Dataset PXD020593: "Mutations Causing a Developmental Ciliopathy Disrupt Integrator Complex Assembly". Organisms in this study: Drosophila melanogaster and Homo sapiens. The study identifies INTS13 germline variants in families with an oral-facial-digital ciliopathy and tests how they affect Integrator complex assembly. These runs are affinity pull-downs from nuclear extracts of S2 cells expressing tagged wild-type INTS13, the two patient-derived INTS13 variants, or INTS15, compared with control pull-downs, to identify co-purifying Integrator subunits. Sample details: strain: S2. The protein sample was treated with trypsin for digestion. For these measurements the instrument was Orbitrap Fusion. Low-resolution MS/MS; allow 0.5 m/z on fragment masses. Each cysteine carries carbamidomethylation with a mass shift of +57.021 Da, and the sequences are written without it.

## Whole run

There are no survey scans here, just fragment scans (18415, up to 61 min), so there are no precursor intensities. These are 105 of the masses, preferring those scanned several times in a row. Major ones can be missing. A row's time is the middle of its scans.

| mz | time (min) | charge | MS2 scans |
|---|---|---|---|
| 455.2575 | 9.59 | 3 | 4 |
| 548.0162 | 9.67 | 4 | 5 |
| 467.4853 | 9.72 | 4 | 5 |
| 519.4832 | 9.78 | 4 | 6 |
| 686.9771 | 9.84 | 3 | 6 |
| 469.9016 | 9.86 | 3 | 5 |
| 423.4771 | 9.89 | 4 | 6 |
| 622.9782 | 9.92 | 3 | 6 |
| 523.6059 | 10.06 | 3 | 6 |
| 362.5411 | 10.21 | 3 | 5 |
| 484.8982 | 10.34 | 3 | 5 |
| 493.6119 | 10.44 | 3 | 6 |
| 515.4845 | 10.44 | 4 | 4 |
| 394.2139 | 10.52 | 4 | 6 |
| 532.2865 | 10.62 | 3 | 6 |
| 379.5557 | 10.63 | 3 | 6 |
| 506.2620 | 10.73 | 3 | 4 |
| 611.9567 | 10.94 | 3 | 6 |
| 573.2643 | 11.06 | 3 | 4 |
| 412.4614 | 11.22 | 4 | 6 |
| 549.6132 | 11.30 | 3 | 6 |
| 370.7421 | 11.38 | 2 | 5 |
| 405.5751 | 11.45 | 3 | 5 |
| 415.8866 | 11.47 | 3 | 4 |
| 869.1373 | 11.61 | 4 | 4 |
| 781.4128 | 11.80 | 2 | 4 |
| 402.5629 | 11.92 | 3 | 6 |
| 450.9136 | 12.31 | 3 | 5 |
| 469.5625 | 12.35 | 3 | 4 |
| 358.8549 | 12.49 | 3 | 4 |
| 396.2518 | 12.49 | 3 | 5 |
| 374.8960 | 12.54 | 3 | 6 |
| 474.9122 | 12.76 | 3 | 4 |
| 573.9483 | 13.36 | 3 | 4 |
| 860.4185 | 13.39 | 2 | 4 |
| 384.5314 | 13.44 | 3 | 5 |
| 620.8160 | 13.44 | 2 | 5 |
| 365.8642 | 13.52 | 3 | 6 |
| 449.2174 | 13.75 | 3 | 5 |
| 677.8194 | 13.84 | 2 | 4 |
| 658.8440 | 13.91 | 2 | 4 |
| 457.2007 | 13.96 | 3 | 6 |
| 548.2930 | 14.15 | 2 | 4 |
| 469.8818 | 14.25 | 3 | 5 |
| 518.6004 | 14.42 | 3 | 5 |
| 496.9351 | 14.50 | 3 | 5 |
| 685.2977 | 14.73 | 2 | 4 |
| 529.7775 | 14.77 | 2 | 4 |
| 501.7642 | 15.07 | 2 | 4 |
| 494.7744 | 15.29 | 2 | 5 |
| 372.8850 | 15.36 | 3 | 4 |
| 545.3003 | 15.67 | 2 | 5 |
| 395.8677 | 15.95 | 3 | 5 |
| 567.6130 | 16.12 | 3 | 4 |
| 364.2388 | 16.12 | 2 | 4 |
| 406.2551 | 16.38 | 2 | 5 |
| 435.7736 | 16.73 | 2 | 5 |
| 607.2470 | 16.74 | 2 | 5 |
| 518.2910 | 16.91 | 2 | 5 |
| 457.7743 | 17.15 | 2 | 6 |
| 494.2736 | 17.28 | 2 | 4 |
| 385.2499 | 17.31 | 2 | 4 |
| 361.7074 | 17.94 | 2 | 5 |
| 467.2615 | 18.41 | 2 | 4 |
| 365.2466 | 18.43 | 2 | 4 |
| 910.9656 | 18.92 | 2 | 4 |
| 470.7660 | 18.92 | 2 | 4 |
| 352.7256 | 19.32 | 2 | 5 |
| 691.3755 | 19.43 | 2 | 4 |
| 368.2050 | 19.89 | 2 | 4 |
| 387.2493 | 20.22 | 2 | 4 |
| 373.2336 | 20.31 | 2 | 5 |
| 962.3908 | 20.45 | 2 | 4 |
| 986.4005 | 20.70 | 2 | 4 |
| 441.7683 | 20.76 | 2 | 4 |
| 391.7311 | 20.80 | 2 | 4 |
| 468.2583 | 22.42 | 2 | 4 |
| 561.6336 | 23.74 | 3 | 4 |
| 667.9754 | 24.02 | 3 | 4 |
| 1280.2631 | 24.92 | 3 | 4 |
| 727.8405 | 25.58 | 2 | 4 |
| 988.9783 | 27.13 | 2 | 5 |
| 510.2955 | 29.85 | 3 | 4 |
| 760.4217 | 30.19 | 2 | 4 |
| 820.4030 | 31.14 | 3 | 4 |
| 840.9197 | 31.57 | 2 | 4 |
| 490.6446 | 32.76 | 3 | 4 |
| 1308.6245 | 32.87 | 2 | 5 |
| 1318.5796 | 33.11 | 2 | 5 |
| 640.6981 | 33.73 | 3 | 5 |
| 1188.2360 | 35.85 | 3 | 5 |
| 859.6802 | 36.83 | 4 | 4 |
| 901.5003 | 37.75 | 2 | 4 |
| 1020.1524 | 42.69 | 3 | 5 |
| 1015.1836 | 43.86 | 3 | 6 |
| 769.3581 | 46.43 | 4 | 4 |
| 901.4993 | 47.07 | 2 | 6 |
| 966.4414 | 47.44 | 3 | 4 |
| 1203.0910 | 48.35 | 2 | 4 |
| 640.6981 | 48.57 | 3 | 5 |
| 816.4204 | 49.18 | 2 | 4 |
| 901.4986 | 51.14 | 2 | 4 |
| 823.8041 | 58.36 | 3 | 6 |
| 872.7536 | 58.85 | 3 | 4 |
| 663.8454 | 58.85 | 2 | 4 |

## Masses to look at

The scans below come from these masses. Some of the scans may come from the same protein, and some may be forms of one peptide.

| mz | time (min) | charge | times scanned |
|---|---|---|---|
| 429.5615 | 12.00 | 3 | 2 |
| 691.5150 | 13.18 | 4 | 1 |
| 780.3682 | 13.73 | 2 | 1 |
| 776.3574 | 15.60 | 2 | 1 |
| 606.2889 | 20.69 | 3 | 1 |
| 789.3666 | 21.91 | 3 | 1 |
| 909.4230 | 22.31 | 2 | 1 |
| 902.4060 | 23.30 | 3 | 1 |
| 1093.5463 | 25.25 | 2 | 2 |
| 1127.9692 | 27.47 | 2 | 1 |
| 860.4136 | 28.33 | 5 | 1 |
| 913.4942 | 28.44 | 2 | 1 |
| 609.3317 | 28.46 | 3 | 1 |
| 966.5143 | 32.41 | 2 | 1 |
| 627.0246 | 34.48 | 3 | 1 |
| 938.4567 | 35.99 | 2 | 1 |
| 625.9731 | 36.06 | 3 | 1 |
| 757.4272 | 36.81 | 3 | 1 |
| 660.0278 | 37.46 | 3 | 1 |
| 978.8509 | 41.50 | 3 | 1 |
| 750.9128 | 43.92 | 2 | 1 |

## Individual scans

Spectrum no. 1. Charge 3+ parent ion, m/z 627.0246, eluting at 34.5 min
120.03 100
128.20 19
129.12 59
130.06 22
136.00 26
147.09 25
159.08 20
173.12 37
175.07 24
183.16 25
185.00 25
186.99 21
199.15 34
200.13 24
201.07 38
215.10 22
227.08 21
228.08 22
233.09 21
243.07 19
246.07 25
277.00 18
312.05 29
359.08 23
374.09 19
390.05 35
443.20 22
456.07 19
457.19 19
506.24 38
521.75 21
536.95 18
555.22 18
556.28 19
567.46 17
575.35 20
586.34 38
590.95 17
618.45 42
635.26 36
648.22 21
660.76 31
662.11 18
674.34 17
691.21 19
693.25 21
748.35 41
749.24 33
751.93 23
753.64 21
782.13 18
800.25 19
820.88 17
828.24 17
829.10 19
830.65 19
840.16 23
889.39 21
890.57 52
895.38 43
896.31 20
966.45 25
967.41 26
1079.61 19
Peak identities:
m/z 120.03: immonium F
m/z 890.57: y15(2+)
m/z 895.38: y7
m/z 748.35: y6
m/z 506.24: y4
m/z 201.07: b2
m/z 173.12: a2
m/z 635.26: y5
m/z 312.05: b3-H2O
m/z 147.09: y1
m/z 966.45: y8
m/z 246.07: y2
m/z 751.93: b13-H2O(2+)
m/z 359.08: y3
m/z 840.16: y14(2+)
m/z 443.20: b4
m/z 228.08: y2-H2O
m/z 896.31: y7 13C
m/z 1079.61: y9
m/z 800.25: b7
m/z 662.11: y11(2+)
Peptide candidates: {"VTELNKDLAFLEFIVK": "firm"}
Protein: LD47550p (Dmel\CG1671, Q7JQT9)

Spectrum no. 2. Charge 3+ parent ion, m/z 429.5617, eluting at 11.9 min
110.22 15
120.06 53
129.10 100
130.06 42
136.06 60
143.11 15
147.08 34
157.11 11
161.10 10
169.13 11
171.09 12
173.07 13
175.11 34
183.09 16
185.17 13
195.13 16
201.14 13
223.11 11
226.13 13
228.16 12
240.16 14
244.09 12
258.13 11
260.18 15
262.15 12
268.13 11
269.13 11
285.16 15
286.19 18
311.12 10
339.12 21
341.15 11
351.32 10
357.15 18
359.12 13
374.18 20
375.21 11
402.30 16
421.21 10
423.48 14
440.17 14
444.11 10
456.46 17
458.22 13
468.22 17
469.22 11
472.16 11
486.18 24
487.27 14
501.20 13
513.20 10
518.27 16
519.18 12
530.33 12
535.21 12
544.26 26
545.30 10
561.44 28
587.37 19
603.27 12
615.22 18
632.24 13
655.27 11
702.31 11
Peak identities:
m/z 129.10: y1-H2O
m/z 147.08: y1
m/z 544.26: y5
m/z 486.18: b4
m/z 339.12: b3-H2O
m/z 374.18: y3
m/z 615.22: b5
m/z 286.19: b2
m/z 357.15: b3
m/z 468.22: b4-H2O
m/z 260.18: y2
m/z 487.27: y4
m/z 501.20: y9(2+)
m/z 269.13: b2-NH3
m/z 268.13: b2-H2O
m/z 258.13: a2
m/z 545.30: y5 13C
Peptide candidates: {"ERAEEQGINLK": "firm"}
Protein: DNA topoisomerase 2 (Top2, P15348)

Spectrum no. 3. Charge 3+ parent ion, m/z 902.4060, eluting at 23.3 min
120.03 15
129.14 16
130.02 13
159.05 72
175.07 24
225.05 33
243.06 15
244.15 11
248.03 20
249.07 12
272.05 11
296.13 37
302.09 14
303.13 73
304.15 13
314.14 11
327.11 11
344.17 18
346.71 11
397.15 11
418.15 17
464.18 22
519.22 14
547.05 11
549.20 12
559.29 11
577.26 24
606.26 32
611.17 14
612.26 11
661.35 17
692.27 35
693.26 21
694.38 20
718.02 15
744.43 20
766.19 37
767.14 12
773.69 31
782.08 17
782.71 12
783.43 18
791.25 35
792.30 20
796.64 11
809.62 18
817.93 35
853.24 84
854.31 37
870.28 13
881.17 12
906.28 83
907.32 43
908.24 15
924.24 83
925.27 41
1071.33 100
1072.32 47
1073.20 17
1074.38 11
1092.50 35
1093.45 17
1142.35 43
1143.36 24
Peak identities: none
Peptide candidates: unassigned

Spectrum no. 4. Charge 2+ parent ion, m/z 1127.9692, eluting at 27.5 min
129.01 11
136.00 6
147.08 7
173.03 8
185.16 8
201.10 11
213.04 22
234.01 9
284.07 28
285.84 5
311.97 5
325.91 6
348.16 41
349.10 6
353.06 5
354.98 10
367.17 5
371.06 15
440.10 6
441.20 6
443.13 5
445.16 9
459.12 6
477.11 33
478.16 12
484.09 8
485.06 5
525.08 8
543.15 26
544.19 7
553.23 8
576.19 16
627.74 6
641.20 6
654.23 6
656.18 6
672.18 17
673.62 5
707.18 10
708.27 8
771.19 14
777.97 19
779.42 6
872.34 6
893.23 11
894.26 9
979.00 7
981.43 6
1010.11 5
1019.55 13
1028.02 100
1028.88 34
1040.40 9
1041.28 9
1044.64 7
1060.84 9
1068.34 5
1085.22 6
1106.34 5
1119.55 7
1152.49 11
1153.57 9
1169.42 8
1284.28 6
Peak identities:
m/z 1028.02: y20(2+)
m/z 348.16: y4
m/z 477.11: y5
m/z 543.15: a6
m/z 576.19: y6
m/z 478.16: y5 13C
m/z 201.10: b2
m/z 129.01: y1-H2O
m/z 893.23: y9
m/z 1152.49: y11-NH3
m/z 707.18: y7
m/z 1153.57: y11-NH3 13C
m/z 1040.40: y10
m/z 234.01: y2
m/z 173.03: a2
m/z 484.09: b5
m/z 1169.42: y11
m/z 553.23: b6-H2O
m/z 147.08: y1
m/z 459.12: y5-H2O
m/z 872.34: b9
m/z 1284.28: y12
m/z 1068.34: b11-H2O
Peptide candidates: {"AEPDASGDEVDEFDAMVEGGSK": "firm"}
Protein: DNA topoisomerase 2 (Top2, P15348)

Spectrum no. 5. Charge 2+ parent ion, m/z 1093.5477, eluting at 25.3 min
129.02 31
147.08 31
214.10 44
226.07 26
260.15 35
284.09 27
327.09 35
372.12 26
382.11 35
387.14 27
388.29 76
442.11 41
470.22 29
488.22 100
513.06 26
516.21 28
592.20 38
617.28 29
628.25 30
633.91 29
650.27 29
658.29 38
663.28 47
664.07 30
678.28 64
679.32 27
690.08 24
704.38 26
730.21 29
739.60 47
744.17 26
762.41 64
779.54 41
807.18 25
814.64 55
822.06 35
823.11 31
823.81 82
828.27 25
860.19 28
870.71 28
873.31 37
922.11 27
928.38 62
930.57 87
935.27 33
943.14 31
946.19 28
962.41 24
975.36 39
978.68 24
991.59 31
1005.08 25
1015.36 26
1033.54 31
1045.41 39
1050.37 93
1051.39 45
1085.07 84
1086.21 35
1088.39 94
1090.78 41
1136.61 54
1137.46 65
Peak identities:
m/z 1050.37: b10
m/z 930.57: y16(2+)
m/z 388.29: y4
m/z 762.41: y7
m/z 678.28: b7
m/z 1136.61: y10
m/z 663.28: y6
m/z 1051.39: b10 13C
m/z 214.10: b3
m/z 442.11: b5
m/z 260.15: y2
m/z 327.09: b4
m/z 129.02: y1-H2O
m/z 147.08: y1
m/z 650.27: a7
m/z 516.21: y5
m/z 679.32: b7 13C
Peptide candidates: {"AAALDVHENEPYNVFQGALK": "firm"}
Protein: C-terminal-binding protein (CtBP, O46036)

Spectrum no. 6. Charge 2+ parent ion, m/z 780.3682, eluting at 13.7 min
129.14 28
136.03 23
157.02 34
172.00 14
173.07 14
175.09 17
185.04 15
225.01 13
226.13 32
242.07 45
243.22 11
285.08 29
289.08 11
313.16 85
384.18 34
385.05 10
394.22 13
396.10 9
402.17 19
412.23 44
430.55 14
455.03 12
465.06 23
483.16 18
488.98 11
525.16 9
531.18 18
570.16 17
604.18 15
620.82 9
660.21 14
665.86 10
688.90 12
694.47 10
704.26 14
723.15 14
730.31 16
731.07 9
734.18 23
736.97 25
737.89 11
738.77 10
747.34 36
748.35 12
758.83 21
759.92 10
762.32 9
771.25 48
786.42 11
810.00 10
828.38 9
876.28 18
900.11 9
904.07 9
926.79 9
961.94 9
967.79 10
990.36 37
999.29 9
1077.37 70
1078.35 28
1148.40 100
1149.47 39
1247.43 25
Peak identities:
m/z 1148.40: y10
m/z 313.16: b4
m/z 1077.37: y9
m/z 771.25: parent-H2O(2+)
m/z 242.07: b3
m/z 412.23: b5
m/z 1149.47: y10 13C
m/z 990.36: y8
m/z 747.34: y6
m/z 157.02: a2
m/z 384.18: y3-H2O or a5
m/z 285.08: a4
m/z 1078.35: y9 13C
m/z 1247.43: y11
m/z 736.97: y14(2+)
m/z 402.17: y3
m/z 483.16: b6
m/z 531.18: y4
m/z 876.28: y7
m/z 570.16: b7
m/z 175.09: y1
m/z 185.04: b2
m/z 660.21: y5
m/z 394.22: b5-H2O
m/z 748.35: y6 13C
m/z 289.08: y2
Peptide candidates: {"SPGAVASNESEELNR": "firm"}
Protein: Mediator of RNA polymerase II transcription subunit 23 (MED23, Q9W1X7)

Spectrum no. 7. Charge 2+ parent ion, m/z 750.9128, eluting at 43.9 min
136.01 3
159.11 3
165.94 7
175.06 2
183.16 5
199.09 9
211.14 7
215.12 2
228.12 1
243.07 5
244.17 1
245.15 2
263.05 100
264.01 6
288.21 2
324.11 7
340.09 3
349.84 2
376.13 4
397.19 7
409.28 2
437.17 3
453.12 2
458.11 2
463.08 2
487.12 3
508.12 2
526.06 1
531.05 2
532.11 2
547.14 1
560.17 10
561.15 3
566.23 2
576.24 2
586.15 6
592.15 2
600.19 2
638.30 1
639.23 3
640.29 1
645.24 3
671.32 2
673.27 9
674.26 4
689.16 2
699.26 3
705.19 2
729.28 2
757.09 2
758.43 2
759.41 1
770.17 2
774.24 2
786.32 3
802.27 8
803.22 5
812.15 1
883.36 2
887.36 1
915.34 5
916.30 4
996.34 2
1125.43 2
Peak identities: none
Peptide candidates: unassigned

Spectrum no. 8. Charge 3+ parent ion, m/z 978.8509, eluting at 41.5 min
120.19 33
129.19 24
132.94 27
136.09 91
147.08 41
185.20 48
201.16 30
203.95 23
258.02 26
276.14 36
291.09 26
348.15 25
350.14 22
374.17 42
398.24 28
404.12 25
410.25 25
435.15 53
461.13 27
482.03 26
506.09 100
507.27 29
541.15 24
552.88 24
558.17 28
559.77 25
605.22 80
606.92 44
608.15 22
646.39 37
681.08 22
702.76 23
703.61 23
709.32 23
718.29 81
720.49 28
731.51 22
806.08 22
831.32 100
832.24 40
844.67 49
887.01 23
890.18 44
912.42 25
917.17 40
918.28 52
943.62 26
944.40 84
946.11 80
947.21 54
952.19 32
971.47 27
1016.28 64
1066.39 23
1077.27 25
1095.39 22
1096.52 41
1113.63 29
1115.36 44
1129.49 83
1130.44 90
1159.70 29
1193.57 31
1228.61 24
Peak identities:
m/z 831.32: y9
m/z 506.09: y6
m/z 136.09: immonium Y
m/z 944.40: y10
m/z 1129.49: y12 or b10
m/z 718.29: y8
m/z 605.22: y7
m/z 435.15: y5
m/z 185.20: a2
m/z 147.08: y1
m/z 832.24: y9 13C
m/z 507.27: y6 13C
m/z 558.17: a5
m/z 943.62: b8
m/z 291.09: y3
m/z 348.15: y4
m/z 1228.61: b11
m/z 203.95: y2
Peptide candidates: {"VLPLYDELEGVVYADEGQLIIVASGSGK": "good"}
Protein: LD47550p (Dmel\CG1671, Q7JQT9)

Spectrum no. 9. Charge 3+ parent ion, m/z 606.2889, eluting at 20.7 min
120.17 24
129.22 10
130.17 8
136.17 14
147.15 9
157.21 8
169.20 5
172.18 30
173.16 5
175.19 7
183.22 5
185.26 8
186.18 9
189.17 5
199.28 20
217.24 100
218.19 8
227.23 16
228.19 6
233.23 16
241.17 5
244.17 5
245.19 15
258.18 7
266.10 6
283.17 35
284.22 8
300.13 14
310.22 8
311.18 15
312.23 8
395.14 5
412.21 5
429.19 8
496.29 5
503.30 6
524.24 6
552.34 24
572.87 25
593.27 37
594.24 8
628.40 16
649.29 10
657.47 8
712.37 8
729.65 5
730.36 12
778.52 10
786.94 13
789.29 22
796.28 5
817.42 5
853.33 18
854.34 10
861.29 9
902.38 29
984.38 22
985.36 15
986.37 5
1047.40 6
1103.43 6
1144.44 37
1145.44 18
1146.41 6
Peak identities:
m/z 217.24: a2
m/z 1144.44: y9
m/z 593.27: y4
m/z 572.87: y9(2+)
m/z 1145.44: y9 13C
m/z 628.40: y10-H2O(2+)
m/z 227.23: b2-H2O
m/z 245.19: b2
m/z 136.17: immonium Y
m/z 786.94: y13(2+)
m/z 730.36: y5
m/z 861.29: y6
m/z 147.15: y1
m/z 594.24: y4 13C
m/z 429.19: b8(2+)
m/z 310.22: y2
m/z 712.37: y5-H2O
m/z 1047.40: y8
m/z 524.24: y8(2+)
m/z 496.29: y3
Peptide candidates: {"MINGQEPSVMHPWYK": "firm"}
Protein: DNA topoisomerase 2 (Top2, P15348)

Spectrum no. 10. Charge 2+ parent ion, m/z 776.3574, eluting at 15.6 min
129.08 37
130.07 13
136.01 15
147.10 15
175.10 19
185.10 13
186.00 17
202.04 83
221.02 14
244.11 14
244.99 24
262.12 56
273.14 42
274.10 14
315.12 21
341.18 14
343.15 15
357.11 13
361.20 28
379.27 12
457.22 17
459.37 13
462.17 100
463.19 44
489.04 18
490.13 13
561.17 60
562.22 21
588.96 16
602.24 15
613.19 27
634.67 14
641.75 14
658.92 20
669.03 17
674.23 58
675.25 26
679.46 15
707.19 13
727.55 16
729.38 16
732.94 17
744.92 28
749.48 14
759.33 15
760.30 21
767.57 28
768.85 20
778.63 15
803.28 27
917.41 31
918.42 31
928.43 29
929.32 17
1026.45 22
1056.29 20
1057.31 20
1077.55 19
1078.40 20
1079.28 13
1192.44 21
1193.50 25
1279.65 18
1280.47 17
Peak identities:
m/z 462.17: y4
m/z 202.04: b2
m/z 561.17: y5
m/z 674.23: y6
m/z 262.12: y2
m/z 273.14: b3
m/z 917.41: y8
m/z 767.57: parent-H2O(2+)
m/z 361.20: y3
m/z 803.28: y7
m/z 675.25: y6 13C
m/z 244.99: a3 or y2-NH3
m/z 1192.44: y10
m/z 562.22: y5 13C
m/z 175.10: y1
m/z 1077.55: y9
m/z 1279.65: y11
m/z 1280.47: y11 13C
m/z 457.22: b5-H2O
m/z 732.94: y13(2+)
m/z 343.15: b4-NH3 or y3-H2O
m/z 244.11: y2-H2O
m/z 185.10: b2-NH3
m/z 459.37: y8(2+)
Peptide candidates: {"SNASDCNEIVTVSR": "firm"}
Protein: LD47550p (Dmel\CG1671, Q7JQT9)

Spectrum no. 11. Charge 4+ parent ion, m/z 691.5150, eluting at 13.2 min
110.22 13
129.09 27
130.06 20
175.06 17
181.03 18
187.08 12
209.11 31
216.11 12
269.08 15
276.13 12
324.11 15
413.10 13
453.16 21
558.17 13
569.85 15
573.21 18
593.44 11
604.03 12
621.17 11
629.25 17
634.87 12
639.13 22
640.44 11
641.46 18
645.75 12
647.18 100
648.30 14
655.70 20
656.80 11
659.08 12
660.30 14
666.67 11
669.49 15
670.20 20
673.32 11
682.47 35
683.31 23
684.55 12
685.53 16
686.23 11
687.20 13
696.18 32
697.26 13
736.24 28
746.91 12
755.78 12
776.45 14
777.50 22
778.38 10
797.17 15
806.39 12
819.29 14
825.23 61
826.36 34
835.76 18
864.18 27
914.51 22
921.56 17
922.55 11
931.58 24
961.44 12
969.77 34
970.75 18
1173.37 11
Peak identities:
m/z 647.18: y16(3+)
m/z 825.23: b7
m/z 826.36: b7 13C
m/z 969.77: y16(2+)
m/z 696.18: b6
m/z 736.24: y5
m/z 639.13: b5
m/z 453.16: b4
m/z 655.70: y10(2+)
m/z 835.76: y13(2+)
m/z 573.21: y4
m/z 921.56: y15(2+)
m/z 175.06: y1
m/z 324.11: b3
m/z 569.85: y8(2+)
m/z 687.20: parent-H2O(4+)
m/z 697.26: b6 13C
m/z 413.10: y3 or b7(2+)
m/z 755.78: y12(2+) or b14(2+)
m/z 276.13: y2
m/z 746.91: b14-H2O(2+) or y12-H2O(2+)
m/z 621.17: b5-H2O
Peptide candidates: {"HGEEWGEPGNCEAGDNCQYCHTR": "firm"}
Protein: RING finger protein unkempt (unk, Q86B79)

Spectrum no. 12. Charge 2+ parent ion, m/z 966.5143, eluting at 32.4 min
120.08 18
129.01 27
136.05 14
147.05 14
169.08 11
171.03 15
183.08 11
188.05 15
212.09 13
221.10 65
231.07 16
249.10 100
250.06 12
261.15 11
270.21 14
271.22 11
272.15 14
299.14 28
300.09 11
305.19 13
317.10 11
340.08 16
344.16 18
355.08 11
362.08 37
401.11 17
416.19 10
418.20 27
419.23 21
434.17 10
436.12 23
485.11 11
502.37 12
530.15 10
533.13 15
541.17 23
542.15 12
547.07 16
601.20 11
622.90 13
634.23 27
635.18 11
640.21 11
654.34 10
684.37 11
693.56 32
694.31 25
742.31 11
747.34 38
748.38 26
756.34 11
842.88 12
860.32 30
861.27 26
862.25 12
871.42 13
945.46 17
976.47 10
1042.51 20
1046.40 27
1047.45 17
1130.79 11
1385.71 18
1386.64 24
Peak identities:
m/z 249.10: b2
m/z 221.10: a2
m/z 747.34: y7
m/z 362.08: b3
m/z 693.56: y12(2+)
m/z 860.32: y8
m/z 1046.40: y9
m/z 129.01: y1-H2O
m/z 418.20: y4
m/z 634.23: y6
m/z 1385.71: y12
m/z 120.08: immonium F
m/z 344.16: b3-H2O
m/z 1047.45: y9 13C
m/z 401.11: b4-H2O or y4-NH3
m/z 547.07: b5
m/z 231.07: b2-H2O
m/z 533.13: y5
m/z 147.05: y1
m/z 305.19: y3
m/z 635.18: y6 13C
m/z 530.15: b5-NH3
Peptide candidates: {"TFIGQPNQWLLTDLSAK": "firm"}
Protein: Rho GTPase activating protein at 16F, isoform E (RhoGAP16F, X2JCF3)

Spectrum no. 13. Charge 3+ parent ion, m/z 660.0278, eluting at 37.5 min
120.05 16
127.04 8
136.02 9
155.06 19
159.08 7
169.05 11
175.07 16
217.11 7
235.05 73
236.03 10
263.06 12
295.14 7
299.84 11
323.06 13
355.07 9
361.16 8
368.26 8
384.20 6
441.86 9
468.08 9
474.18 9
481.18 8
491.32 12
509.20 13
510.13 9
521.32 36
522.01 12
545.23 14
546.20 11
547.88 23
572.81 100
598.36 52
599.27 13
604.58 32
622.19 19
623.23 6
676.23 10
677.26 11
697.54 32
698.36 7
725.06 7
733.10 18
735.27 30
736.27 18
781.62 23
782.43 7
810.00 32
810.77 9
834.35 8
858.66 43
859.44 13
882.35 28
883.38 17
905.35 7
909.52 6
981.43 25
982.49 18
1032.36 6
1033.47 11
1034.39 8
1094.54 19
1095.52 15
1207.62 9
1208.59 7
Peak identities:
m/z 572.81: y15(3+)
m/z 235.05: a2
m/z 598.36: y5
m/z 858.66: y15(2+)
m/z 521.32: y13(3+)
m/z 697.54: y11(2+)
m/z 810.00: y14(2+)
m/z 604.58: y10(2+)
m/z 735.27: y6
m/z 882.35: y7
m/z 981.43: y8
m/z 547.88: y9(2+)
m/z 781.62: y13(2+)
m/z 622.19: b11(2+)
m/z 1094.54: y9
m/z 733.10: y12(2+)
m/z 736.27: y6 13C
m/z 982.49: y8 13C
m/z 883.38: y7 13C
m/z 175.07: y1
m/z 120.05: immonium F
m/z 1095.52: y9 13C
m/z 599.27: y5 13C
m/z 263.06: b2
m/z 491.32: y8(2+)
m/z 299.84: y5(2+)
m/z 1207.62: y10
m/z 441.86: y7(2+)
m/z 368.26: y6(2+)
m/z 1208.59: y10 13C
m/z 159.08: immonium W
Peptide candidates: {"DFPGPAWLLVFHPNVLR": "firm"}
Protein: LD47550p (Dmel\CG1671, Q7JQT9)

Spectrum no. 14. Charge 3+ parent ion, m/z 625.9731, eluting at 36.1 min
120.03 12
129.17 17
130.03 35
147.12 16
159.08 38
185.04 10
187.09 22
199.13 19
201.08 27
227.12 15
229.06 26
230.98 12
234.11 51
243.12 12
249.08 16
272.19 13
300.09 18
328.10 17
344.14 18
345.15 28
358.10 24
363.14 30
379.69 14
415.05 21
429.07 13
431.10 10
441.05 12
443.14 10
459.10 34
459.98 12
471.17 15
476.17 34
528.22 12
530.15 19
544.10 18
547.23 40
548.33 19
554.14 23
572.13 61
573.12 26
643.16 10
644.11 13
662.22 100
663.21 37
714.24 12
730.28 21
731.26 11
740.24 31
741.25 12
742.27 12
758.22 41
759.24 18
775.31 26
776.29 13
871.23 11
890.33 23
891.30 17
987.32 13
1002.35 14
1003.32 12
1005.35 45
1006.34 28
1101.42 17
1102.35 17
Peak identities:
m/z 662.22: y6
m/z 572.13: b5
m/z 234.11: y2
m/z 1005.35: y9
m/z 758.22: b6
m/z 547.23: y5
m/z 159.08: immonium W
m/z 663.21: y6 13C
m/z 130.03: y1-NH3
m/z 459.10: b4
m/z 476.17: y4
m/z 740.24: b6-H2O
m/z 363.14: y3
m/z 1006.34: y9 13C
m/z 573.12: b5 13C
m/z 775.31: y7
m/z 554.14: b5-H2O
m/z 890.33: y8
m/z 730.28: a6
m/z 548.33: y5 13C
m/z 199.13: b2
m/z 530.15: y5-NH3
m/z 300.09: a3
m/z 759.24: b6 13C
m/z 328.10: b3
m/z 1101.42: b9
m/z 147.12: y1
m/z 776.29: y7 13C
m/z 459.98: b4 13C
m/z 441.05: b4-H2O
m/z 741.25: b6-H2O 13C
m/z 431.10: a4
Peptide candidates: {"TPEMLWLDDLDALESK": "firm"}
Protein: DNA topoisomerase 2 (Top2, P15348)

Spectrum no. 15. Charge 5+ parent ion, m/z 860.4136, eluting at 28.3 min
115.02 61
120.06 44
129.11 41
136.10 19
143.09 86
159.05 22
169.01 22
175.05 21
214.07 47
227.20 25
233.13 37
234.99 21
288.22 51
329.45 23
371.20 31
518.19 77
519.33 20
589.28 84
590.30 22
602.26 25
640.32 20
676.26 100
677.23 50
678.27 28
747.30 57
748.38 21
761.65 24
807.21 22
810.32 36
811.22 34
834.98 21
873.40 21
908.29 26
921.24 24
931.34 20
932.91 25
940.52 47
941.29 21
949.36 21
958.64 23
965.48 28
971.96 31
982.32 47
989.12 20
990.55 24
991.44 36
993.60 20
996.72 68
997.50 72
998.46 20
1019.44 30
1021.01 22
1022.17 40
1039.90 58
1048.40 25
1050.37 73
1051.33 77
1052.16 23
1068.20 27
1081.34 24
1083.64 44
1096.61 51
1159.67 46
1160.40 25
Peak identities:
m/z 676.26: y6
m/z 143.09: b2
m/z 589.28: y5
m/z 1051.33: y29(3+)
m/z 518.19: y4
m/z 1050.37: b10
m/z 115.02: a2
m/z 1039.90: b20(2+)
m/z 747.30: y7
m/z 1096.61: y10 or b21(2+)
m/z 288.22: y2
m/z 677.23: y6 13C
m/z 214.07: b3
m/z 1159.67: y21(2+)
m/z 1083.64: y30(3+)
m/z 120.06: immonium F
m/z 810.32: y15(2+)
m/z 971.96: b27(3+)
m/z 1019.44: b29(3+)
m/z 1068.20: b30(3+)
m/z 921.24: b9
m/z 958.64: y27(3+)
m/z 590.30: y5 13C
m/z 807.21: b8
m/z 748.38: y7 13C
m/z 175.05: y1
m/z 949.36: y9
m/z 519.33: y4 13C
m/z 931.34: y9-H2O
m/z 136.10: immonium Y
Peptide candidates: {"AAALDVHENEPYN[Deamidated]GALKDAPNLICTPHAAFFSDASATELR": "fair", "AAALDVHENEPYNGALKDAPN[Deamidated]LICTPHAAFFSDASATELR": "speculative"}
The peaks do not settle the modification site.
Protein: a variant or close relative of C-terminal-binding protein (CtBP, O46036)

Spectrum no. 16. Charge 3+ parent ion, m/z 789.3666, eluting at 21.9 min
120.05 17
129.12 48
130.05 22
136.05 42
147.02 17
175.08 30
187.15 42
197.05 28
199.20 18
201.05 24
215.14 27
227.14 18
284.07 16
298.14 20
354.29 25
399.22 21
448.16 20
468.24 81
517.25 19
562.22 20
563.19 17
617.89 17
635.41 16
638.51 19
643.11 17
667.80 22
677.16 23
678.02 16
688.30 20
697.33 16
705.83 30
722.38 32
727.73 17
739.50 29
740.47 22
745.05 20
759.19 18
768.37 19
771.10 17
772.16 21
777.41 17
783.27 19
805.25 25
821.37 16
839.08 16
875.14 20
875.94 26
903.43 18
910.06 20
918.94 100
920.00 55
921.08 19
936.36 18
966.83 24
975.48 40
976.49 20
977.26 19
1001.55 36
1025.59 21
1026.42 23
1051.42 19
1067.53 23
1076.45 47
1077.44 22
Peak identities:
m/z 918.94: y15(2+)
m/z 1076.45: y18(2+)
m/z 187.15: a2
m/z 975.48: y16(2+)
m/z 175.08: y1
m/z 197.05: b2-H2O
m/z 215.14: b2
m/z 805.25: y6
m/z 1026.42: y17(2+)
m/z 677.16: y5
m/z 1067.53: y8 or y18-H2O(2+)
m/z 399.22: b4-H2O
m/z 448.16: y3
m/z 298.14: b3-H2O
m/z 638.51: y10(2+)
m/z 120.05: immonium F
Peptide candidates: {"LTTTLSTNQMHAFDQNN[Deamidated]CLR": "tentative", "LTTTLSTNQMHAFDQN[Deamidated]NCLR": "tentative"}
The peaks do not settle the modification site.
Protein: DNA topoisomerase 2 (Top2, P15348)

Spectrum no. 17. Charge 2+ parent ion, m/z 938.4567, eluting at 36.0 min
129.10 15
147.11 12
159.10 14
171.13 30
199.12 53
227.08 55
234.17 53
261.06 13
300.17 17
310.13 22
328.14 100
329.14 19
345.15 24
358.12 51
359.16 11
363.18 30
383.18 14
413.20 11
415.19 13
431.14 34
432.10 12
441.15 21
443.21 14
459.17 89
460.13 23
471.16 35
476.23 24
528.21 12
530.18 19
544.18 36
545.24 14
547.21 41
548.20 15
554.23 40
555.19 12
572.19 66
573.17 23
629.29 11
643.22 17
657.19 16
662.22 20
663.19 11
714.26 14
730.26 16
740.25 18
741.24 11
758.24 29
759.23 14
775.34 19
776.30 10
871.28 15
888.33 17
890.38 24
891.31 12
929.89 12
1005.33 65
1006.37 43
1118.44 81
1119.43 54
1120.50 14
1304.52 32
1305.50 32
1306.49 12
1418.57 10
Same neutral mass as scan 14, in a different charge state and at about the same time. Shared peaks include that scan's y2, y3, y4, y5, y6, y7, y8 and y9.
Peak identities:
m/z 328.14: b3
m/z 459.17: b4
m/z 1118.44: y10
m/z 572.19: b5
m/z 1005.33: y9
m/z 1119.43: y10 13C
m/z 199.12: b2
m/z 234.17: y2
m/z 1006.37: y9 13C
m/z 547.21: y5
m/z 554.23: b5-H2O
m/z 544.18: a5
m/z 431.14: a4
m/z 1304.52: y11
m/z 1305.50: y11 13C
m/z 363.18: y3
m/z 171.13: a2
m/z 758.24: b6
m/z 890.38: y8
m/z 476.23: y4
m/z 345.15: y3-H2O
m/z 573.17: b5 13C
m/z 460.13: b4 13C
m/z 310.13: b3-H2O
m/z 441.15: b4-H2O
m/z 662.22: y6
m/z 775.34: y7
m/z 530.18: y5-NH3
m/z 740.25: b6-H2O
m/z 300.17: a3
m/z 888.33: y15(2+)
m/z 730.26: a6
m/z 129.10: y1-H2O
m/z 548.20: y5 13C
m/z 871.28: b7
m/z 759.23: b6 13C
m/z 159.10: immonium W
m/z 147.11: y1
m/z 555.19: b5-H2O 13C
m/z 891.31: y8 13C
m/z 663.19: y6 13C
m/z 776.30: y7 13C
Peptide candidates: {"TPEMLWLDDLDALESK": "firm"}
Protein: DNA topoisomerase 2 (Top2, P15348)

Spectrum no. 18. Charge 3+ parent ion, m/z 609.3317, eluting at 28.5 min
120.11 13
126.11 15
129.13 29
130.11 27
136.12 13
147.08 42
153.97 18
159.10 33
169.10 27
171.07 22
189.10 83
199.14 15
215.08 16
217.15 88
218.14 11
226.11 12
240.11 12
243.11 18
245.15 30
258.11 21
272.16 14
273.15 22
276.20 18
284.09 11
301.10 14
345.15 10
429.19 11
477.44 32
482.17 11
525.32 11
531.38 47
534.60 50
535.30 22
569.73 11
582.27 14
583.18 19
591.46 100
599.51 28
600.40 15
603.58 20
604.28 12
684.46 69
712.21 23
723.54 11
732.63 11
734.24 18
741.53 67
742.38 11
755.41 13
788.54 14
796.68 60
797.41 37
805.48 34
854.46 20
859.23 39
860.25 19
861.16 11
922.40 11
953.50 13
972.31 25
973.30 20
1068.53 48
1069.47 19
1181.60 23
Peak identities:
m/z 591.46: y10(2+)
m/z 217.15: b2
m/z 189.10: a2
m/z 684.46: y11(2+)
m/z 741.53: y12(2+)
m/z 534.60: y9(2+)
m/z 1068.53: y9
m/z 147.08: y1
m/z 805.48: y13(2+)
m/z 159.10: immonium W
m/z 477.44: y8(2+)
m/z 129.13: y1-H2O
m/z 599.51: y5
m/z 972.31: b8
m/z 1181.60: y10
m/z 258.11: y2-H2O
m/z 603.58: parent-H2O(3+)
m/z 854.46: y7
m/z 1069.47: y9 13C
m/z 276.20: y2
m/z 582.27: y5-NH3 or y10-H2O(2+)
m/z 953.50: y8
m/z 755.41: y6
m/z 345.15: b3
Peptide candidates: {"SEQNWIDVVRPIIEK": "firm"}
Protein: Ubiquitin carboxyl-terminal hydrolase (Uch-L5, Q9XZ61)

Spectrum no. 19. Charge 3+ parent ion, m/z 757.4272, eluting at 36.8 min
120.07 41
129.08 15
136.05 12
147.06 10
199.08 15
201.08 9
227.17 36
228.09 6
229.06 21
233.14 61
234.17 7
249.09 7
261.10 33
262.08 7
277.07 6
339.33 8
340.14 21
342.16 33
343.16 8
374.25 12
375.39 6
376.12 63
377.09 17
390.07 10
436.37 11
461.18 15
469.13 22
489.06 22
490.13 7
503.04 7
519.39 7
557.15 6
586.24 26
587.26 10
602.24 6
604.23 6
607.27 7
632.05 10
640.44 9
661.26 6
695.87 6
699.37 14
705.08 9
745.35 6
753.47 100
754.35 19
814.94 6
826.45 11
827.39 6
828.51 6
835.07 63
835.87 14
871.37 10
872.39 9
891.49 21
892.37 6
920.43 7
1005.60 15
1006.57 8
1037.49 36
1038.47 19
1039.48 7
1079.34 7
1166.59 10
Peak identities:
m/z 753.47: y13(2+)
m/z 835.07: y14(2+)
m/z 376.12: b3
m/z 233.14: a2
m/z 120.07: immonium F
m/z 1037.49: y9
m/z 261.10: y2 or b2
m/z 586.24: y5
m/z 489.06: y4
m/z 891.49: b15(2+) or y15(2+)
m/z 1038.47: y9 13C
m/z 377.09: b3 13C
m/z 129.08: y1-H2O
m/z 1005.60: y17(2+) or b17(2+)
m/z 461.18: a4
m/z 699.37: y6
m/z 374.25: y3
m/z 136.05: immonium Y
m/z 147.06: y1
m/z 1166.59: y10
m/z 587.26: y5 13C
m/z 705.08: y12(2+)
m/z 640.44: y11(2+)
m/z 490.13: y4 13C
m/z 519.39: y9(2+)
m/z 695.87: y12-H2O(2+)
m/z 602.24: b5
Peptide candidates: {"LFDLLYPELEPLKLPDINK": "firm"}
Protein: Mediator of RNA polymerase II transcription subunit 23 (MED23, Q9W1X7)

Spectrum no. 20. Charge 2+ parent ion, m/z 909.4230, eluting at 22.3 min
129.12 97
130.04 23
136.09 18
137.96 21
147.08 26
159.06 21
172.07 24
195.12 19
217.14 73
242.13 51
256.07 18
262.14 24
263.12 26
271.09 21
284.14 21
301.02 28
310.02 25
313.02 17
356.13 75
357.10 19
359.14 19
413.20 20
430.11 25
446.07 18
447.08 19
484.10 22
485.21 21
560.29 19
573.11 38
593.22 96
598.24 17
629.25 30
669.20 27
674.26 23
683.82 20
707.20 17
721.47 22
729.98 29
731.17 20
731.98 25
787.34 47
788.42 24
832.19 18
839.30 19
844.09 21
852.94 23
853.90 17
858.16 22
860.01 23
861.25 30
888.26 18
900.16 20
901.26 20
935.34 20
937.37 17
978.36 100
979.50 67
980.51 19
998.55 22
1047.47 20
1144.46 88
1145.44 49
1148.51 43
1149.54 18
Relative to scan 9, the neutral mass is about 0.99 Da heavier. Recurring here: that scan's y1, y2, y4, y6, y8, y9, y9(2+) and y13(2+).
Peak identities:
m/z 593.22: y4
m/z 1144.46: y9
m/z 217.14: a2
m/z 1145.44: y9 13C
m/z 787.34: y13(2+)
m/z 573.11: y9(2+)
m/z 861.25: y6
m/z 729.98: y12(2+)
m/z 147.08: y1
m/z 310.02: y2
m/z 674.26: b6
m/z 858.16: b8
m/z 159.06: immonium W
m/z 1047.47: y8
m/z 900.16: parent-H2O(2+)
m/z 136.09: immonium Y
Peptide candidates: {"MIN[Deamidated]GQEPSVMHPWYK": "tentative", "MINGQ[Deamidated]EPSVMHPWYK": "tentative"}
The peaks do not settle the modification site.
Protein: DNA topoisomerase 2 (Top2, P15348)

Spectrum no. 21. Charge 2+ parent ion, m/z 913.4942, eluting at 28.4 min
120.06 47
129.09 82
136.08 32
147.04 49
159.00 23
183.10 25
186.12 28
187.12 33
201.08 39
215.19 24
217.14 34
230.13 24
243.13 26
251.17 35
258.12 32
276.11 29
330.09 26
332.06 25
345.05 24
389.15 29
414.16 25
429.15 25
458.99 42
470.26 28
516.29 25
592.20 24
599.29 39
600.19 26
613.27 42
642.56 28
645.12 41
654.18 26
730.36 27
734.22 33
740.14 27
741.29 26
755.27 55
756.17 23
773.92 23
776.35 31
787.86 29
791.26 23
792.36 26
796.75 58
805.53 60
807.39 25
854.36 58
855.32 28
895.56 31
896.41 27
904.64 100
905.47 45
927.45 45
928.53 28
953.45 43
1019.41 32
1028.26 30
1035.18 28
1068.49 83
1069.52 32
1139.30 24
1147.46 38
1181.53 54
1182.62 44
The same neutral mass as scan 18, in a different charge state and at about the same time. Recurring here: that scan's y2, y5, y6, y7, y8, y9, y10 and y13(2+).
Peak identities:
m/z 904.64: parent-H2O(2+)
m/z 1068.49: y9
m/z 805.53: y13(2+)
m/z 854.36: y7
m/z 755.27: y6
m/z 1181.53: y10
m/z 147.04: y1
m/z 1182.62: y10 13C
m/z 953.45: y8
m/z 458.99: b4
m/z 645.12: b5
m/z 599.29: y5
m/z 217.14: b2
m/z 1069.52: y9 13C
m/z 276.11: y2
m/z 389.15: y3
m/z 855.32: y7 13C
m/z 740.14: b6-H2O
m/z 345.05: b3
m/z 756.17: y6 13C
m/z 159.00: immonium W
Peptide candidates: {"SEQNWIDVVRPIIEK": "firm"}
Protein: Ubiquitin carboxyl-terminal hydrolase (Uch-L5, Q9XZ61)

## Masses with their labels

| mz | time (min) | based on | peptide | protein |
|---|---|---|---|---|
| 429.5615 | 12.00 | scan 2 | ERAEEQGINLK | Top2 |
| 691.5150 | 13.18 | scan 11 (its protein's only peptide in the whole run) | HGEEWGEPGNCEAGDNCQYCHTR | unk (rests on one peptide) |
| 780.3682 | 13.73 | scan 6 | SPGAVASNESEELNR | MED23 |
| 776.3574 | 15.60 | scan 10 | SNASDCNEIVTVSR | LD47550p (Q7JQT9) |
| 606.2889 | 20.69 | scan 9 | MINGQEPSVMHPWYK | Top2 |
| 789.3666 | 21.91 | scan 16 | LTTTLSTNQMHAFDQNN[Deamidated]CLR (site uncertain) | Top2 |
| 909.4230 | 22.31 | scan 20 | MIN[Deamidated]GQEPSVMHPWYK (site uncertain) | Top2 |
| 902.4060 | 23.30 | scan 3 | no label | - |
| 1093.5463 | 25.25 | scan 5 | AAALDVHENEPYNVFQGALK | CtBP |
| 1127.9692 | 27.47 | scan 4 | AEPDASGDEVDEFDAMVEGGSK | Top2 |
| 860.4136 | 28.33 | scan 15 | AAALDVHENEPYN[Deamidated]GALKDAPNLICTPHAAFFSDASATELR (site uncertain) | a variant or close relative of CtBP |
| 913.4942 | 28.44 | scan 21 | SEQNWIDVVRPIIEK | Uch-L5 |
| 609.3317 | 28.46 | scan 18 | SEQNWIDVVRPIIEK | Uch-L5 |
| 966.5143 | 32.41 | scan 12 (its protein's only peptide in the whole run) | TFIGQPNQWLLTDLSAK | RhoGAP16F (rests on one peptide) |
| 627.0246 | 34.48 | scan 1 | VTELNKDLAFLEFIVK | LD47550p (Q7JQT9) |
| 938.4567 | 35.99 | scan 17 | TPEMLWLDDLDALESK | Top2 |
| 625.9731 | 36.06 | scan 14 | TPEMLWLDDLDALESK | Top2 |
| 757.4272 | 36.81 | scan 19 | LFDLLYPELEPLKLPDINK | MED23 |
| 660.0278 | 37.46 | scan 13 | DFPGPAWLLVFHPNVLR | LD47550p (Q7JQT9) |
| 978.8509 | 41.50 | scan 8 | VLPLYDELEGVVYADEGQLIIVASGSGK | LD47550p (Q7JQT9) |
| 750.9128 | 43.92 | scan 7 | no label | - |

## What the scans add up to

- Scans 1, 8, 10 and 13: 4 peptides of LD47550p (Dmel\CG1671, Q7JQT9). These scans cover residues 160-176, 216-229, 249-276 and 770-785 of its 787 residues.
- Scans 2, 4, 9, 14, 16, 17 and 20: 5 peptides of DNA topoisomerase 2 (Top2, P15348). These scans cover residues 859-873, 973-992, 1160-1175, 1183-1193 and 1279-1300 of its 1447 residues.
- Scans 5 and 15: 2 peptides of C-terminal-binding protein (CtBP, O46036) or of its close relatives.
- Scans 6 and 19: 2 peptides of Mediator of RNA polymerase II transcription subunit 23 (MED23, Q9W1X7). These scans cover residues 405-423 and 676-690 of its 1439 residues.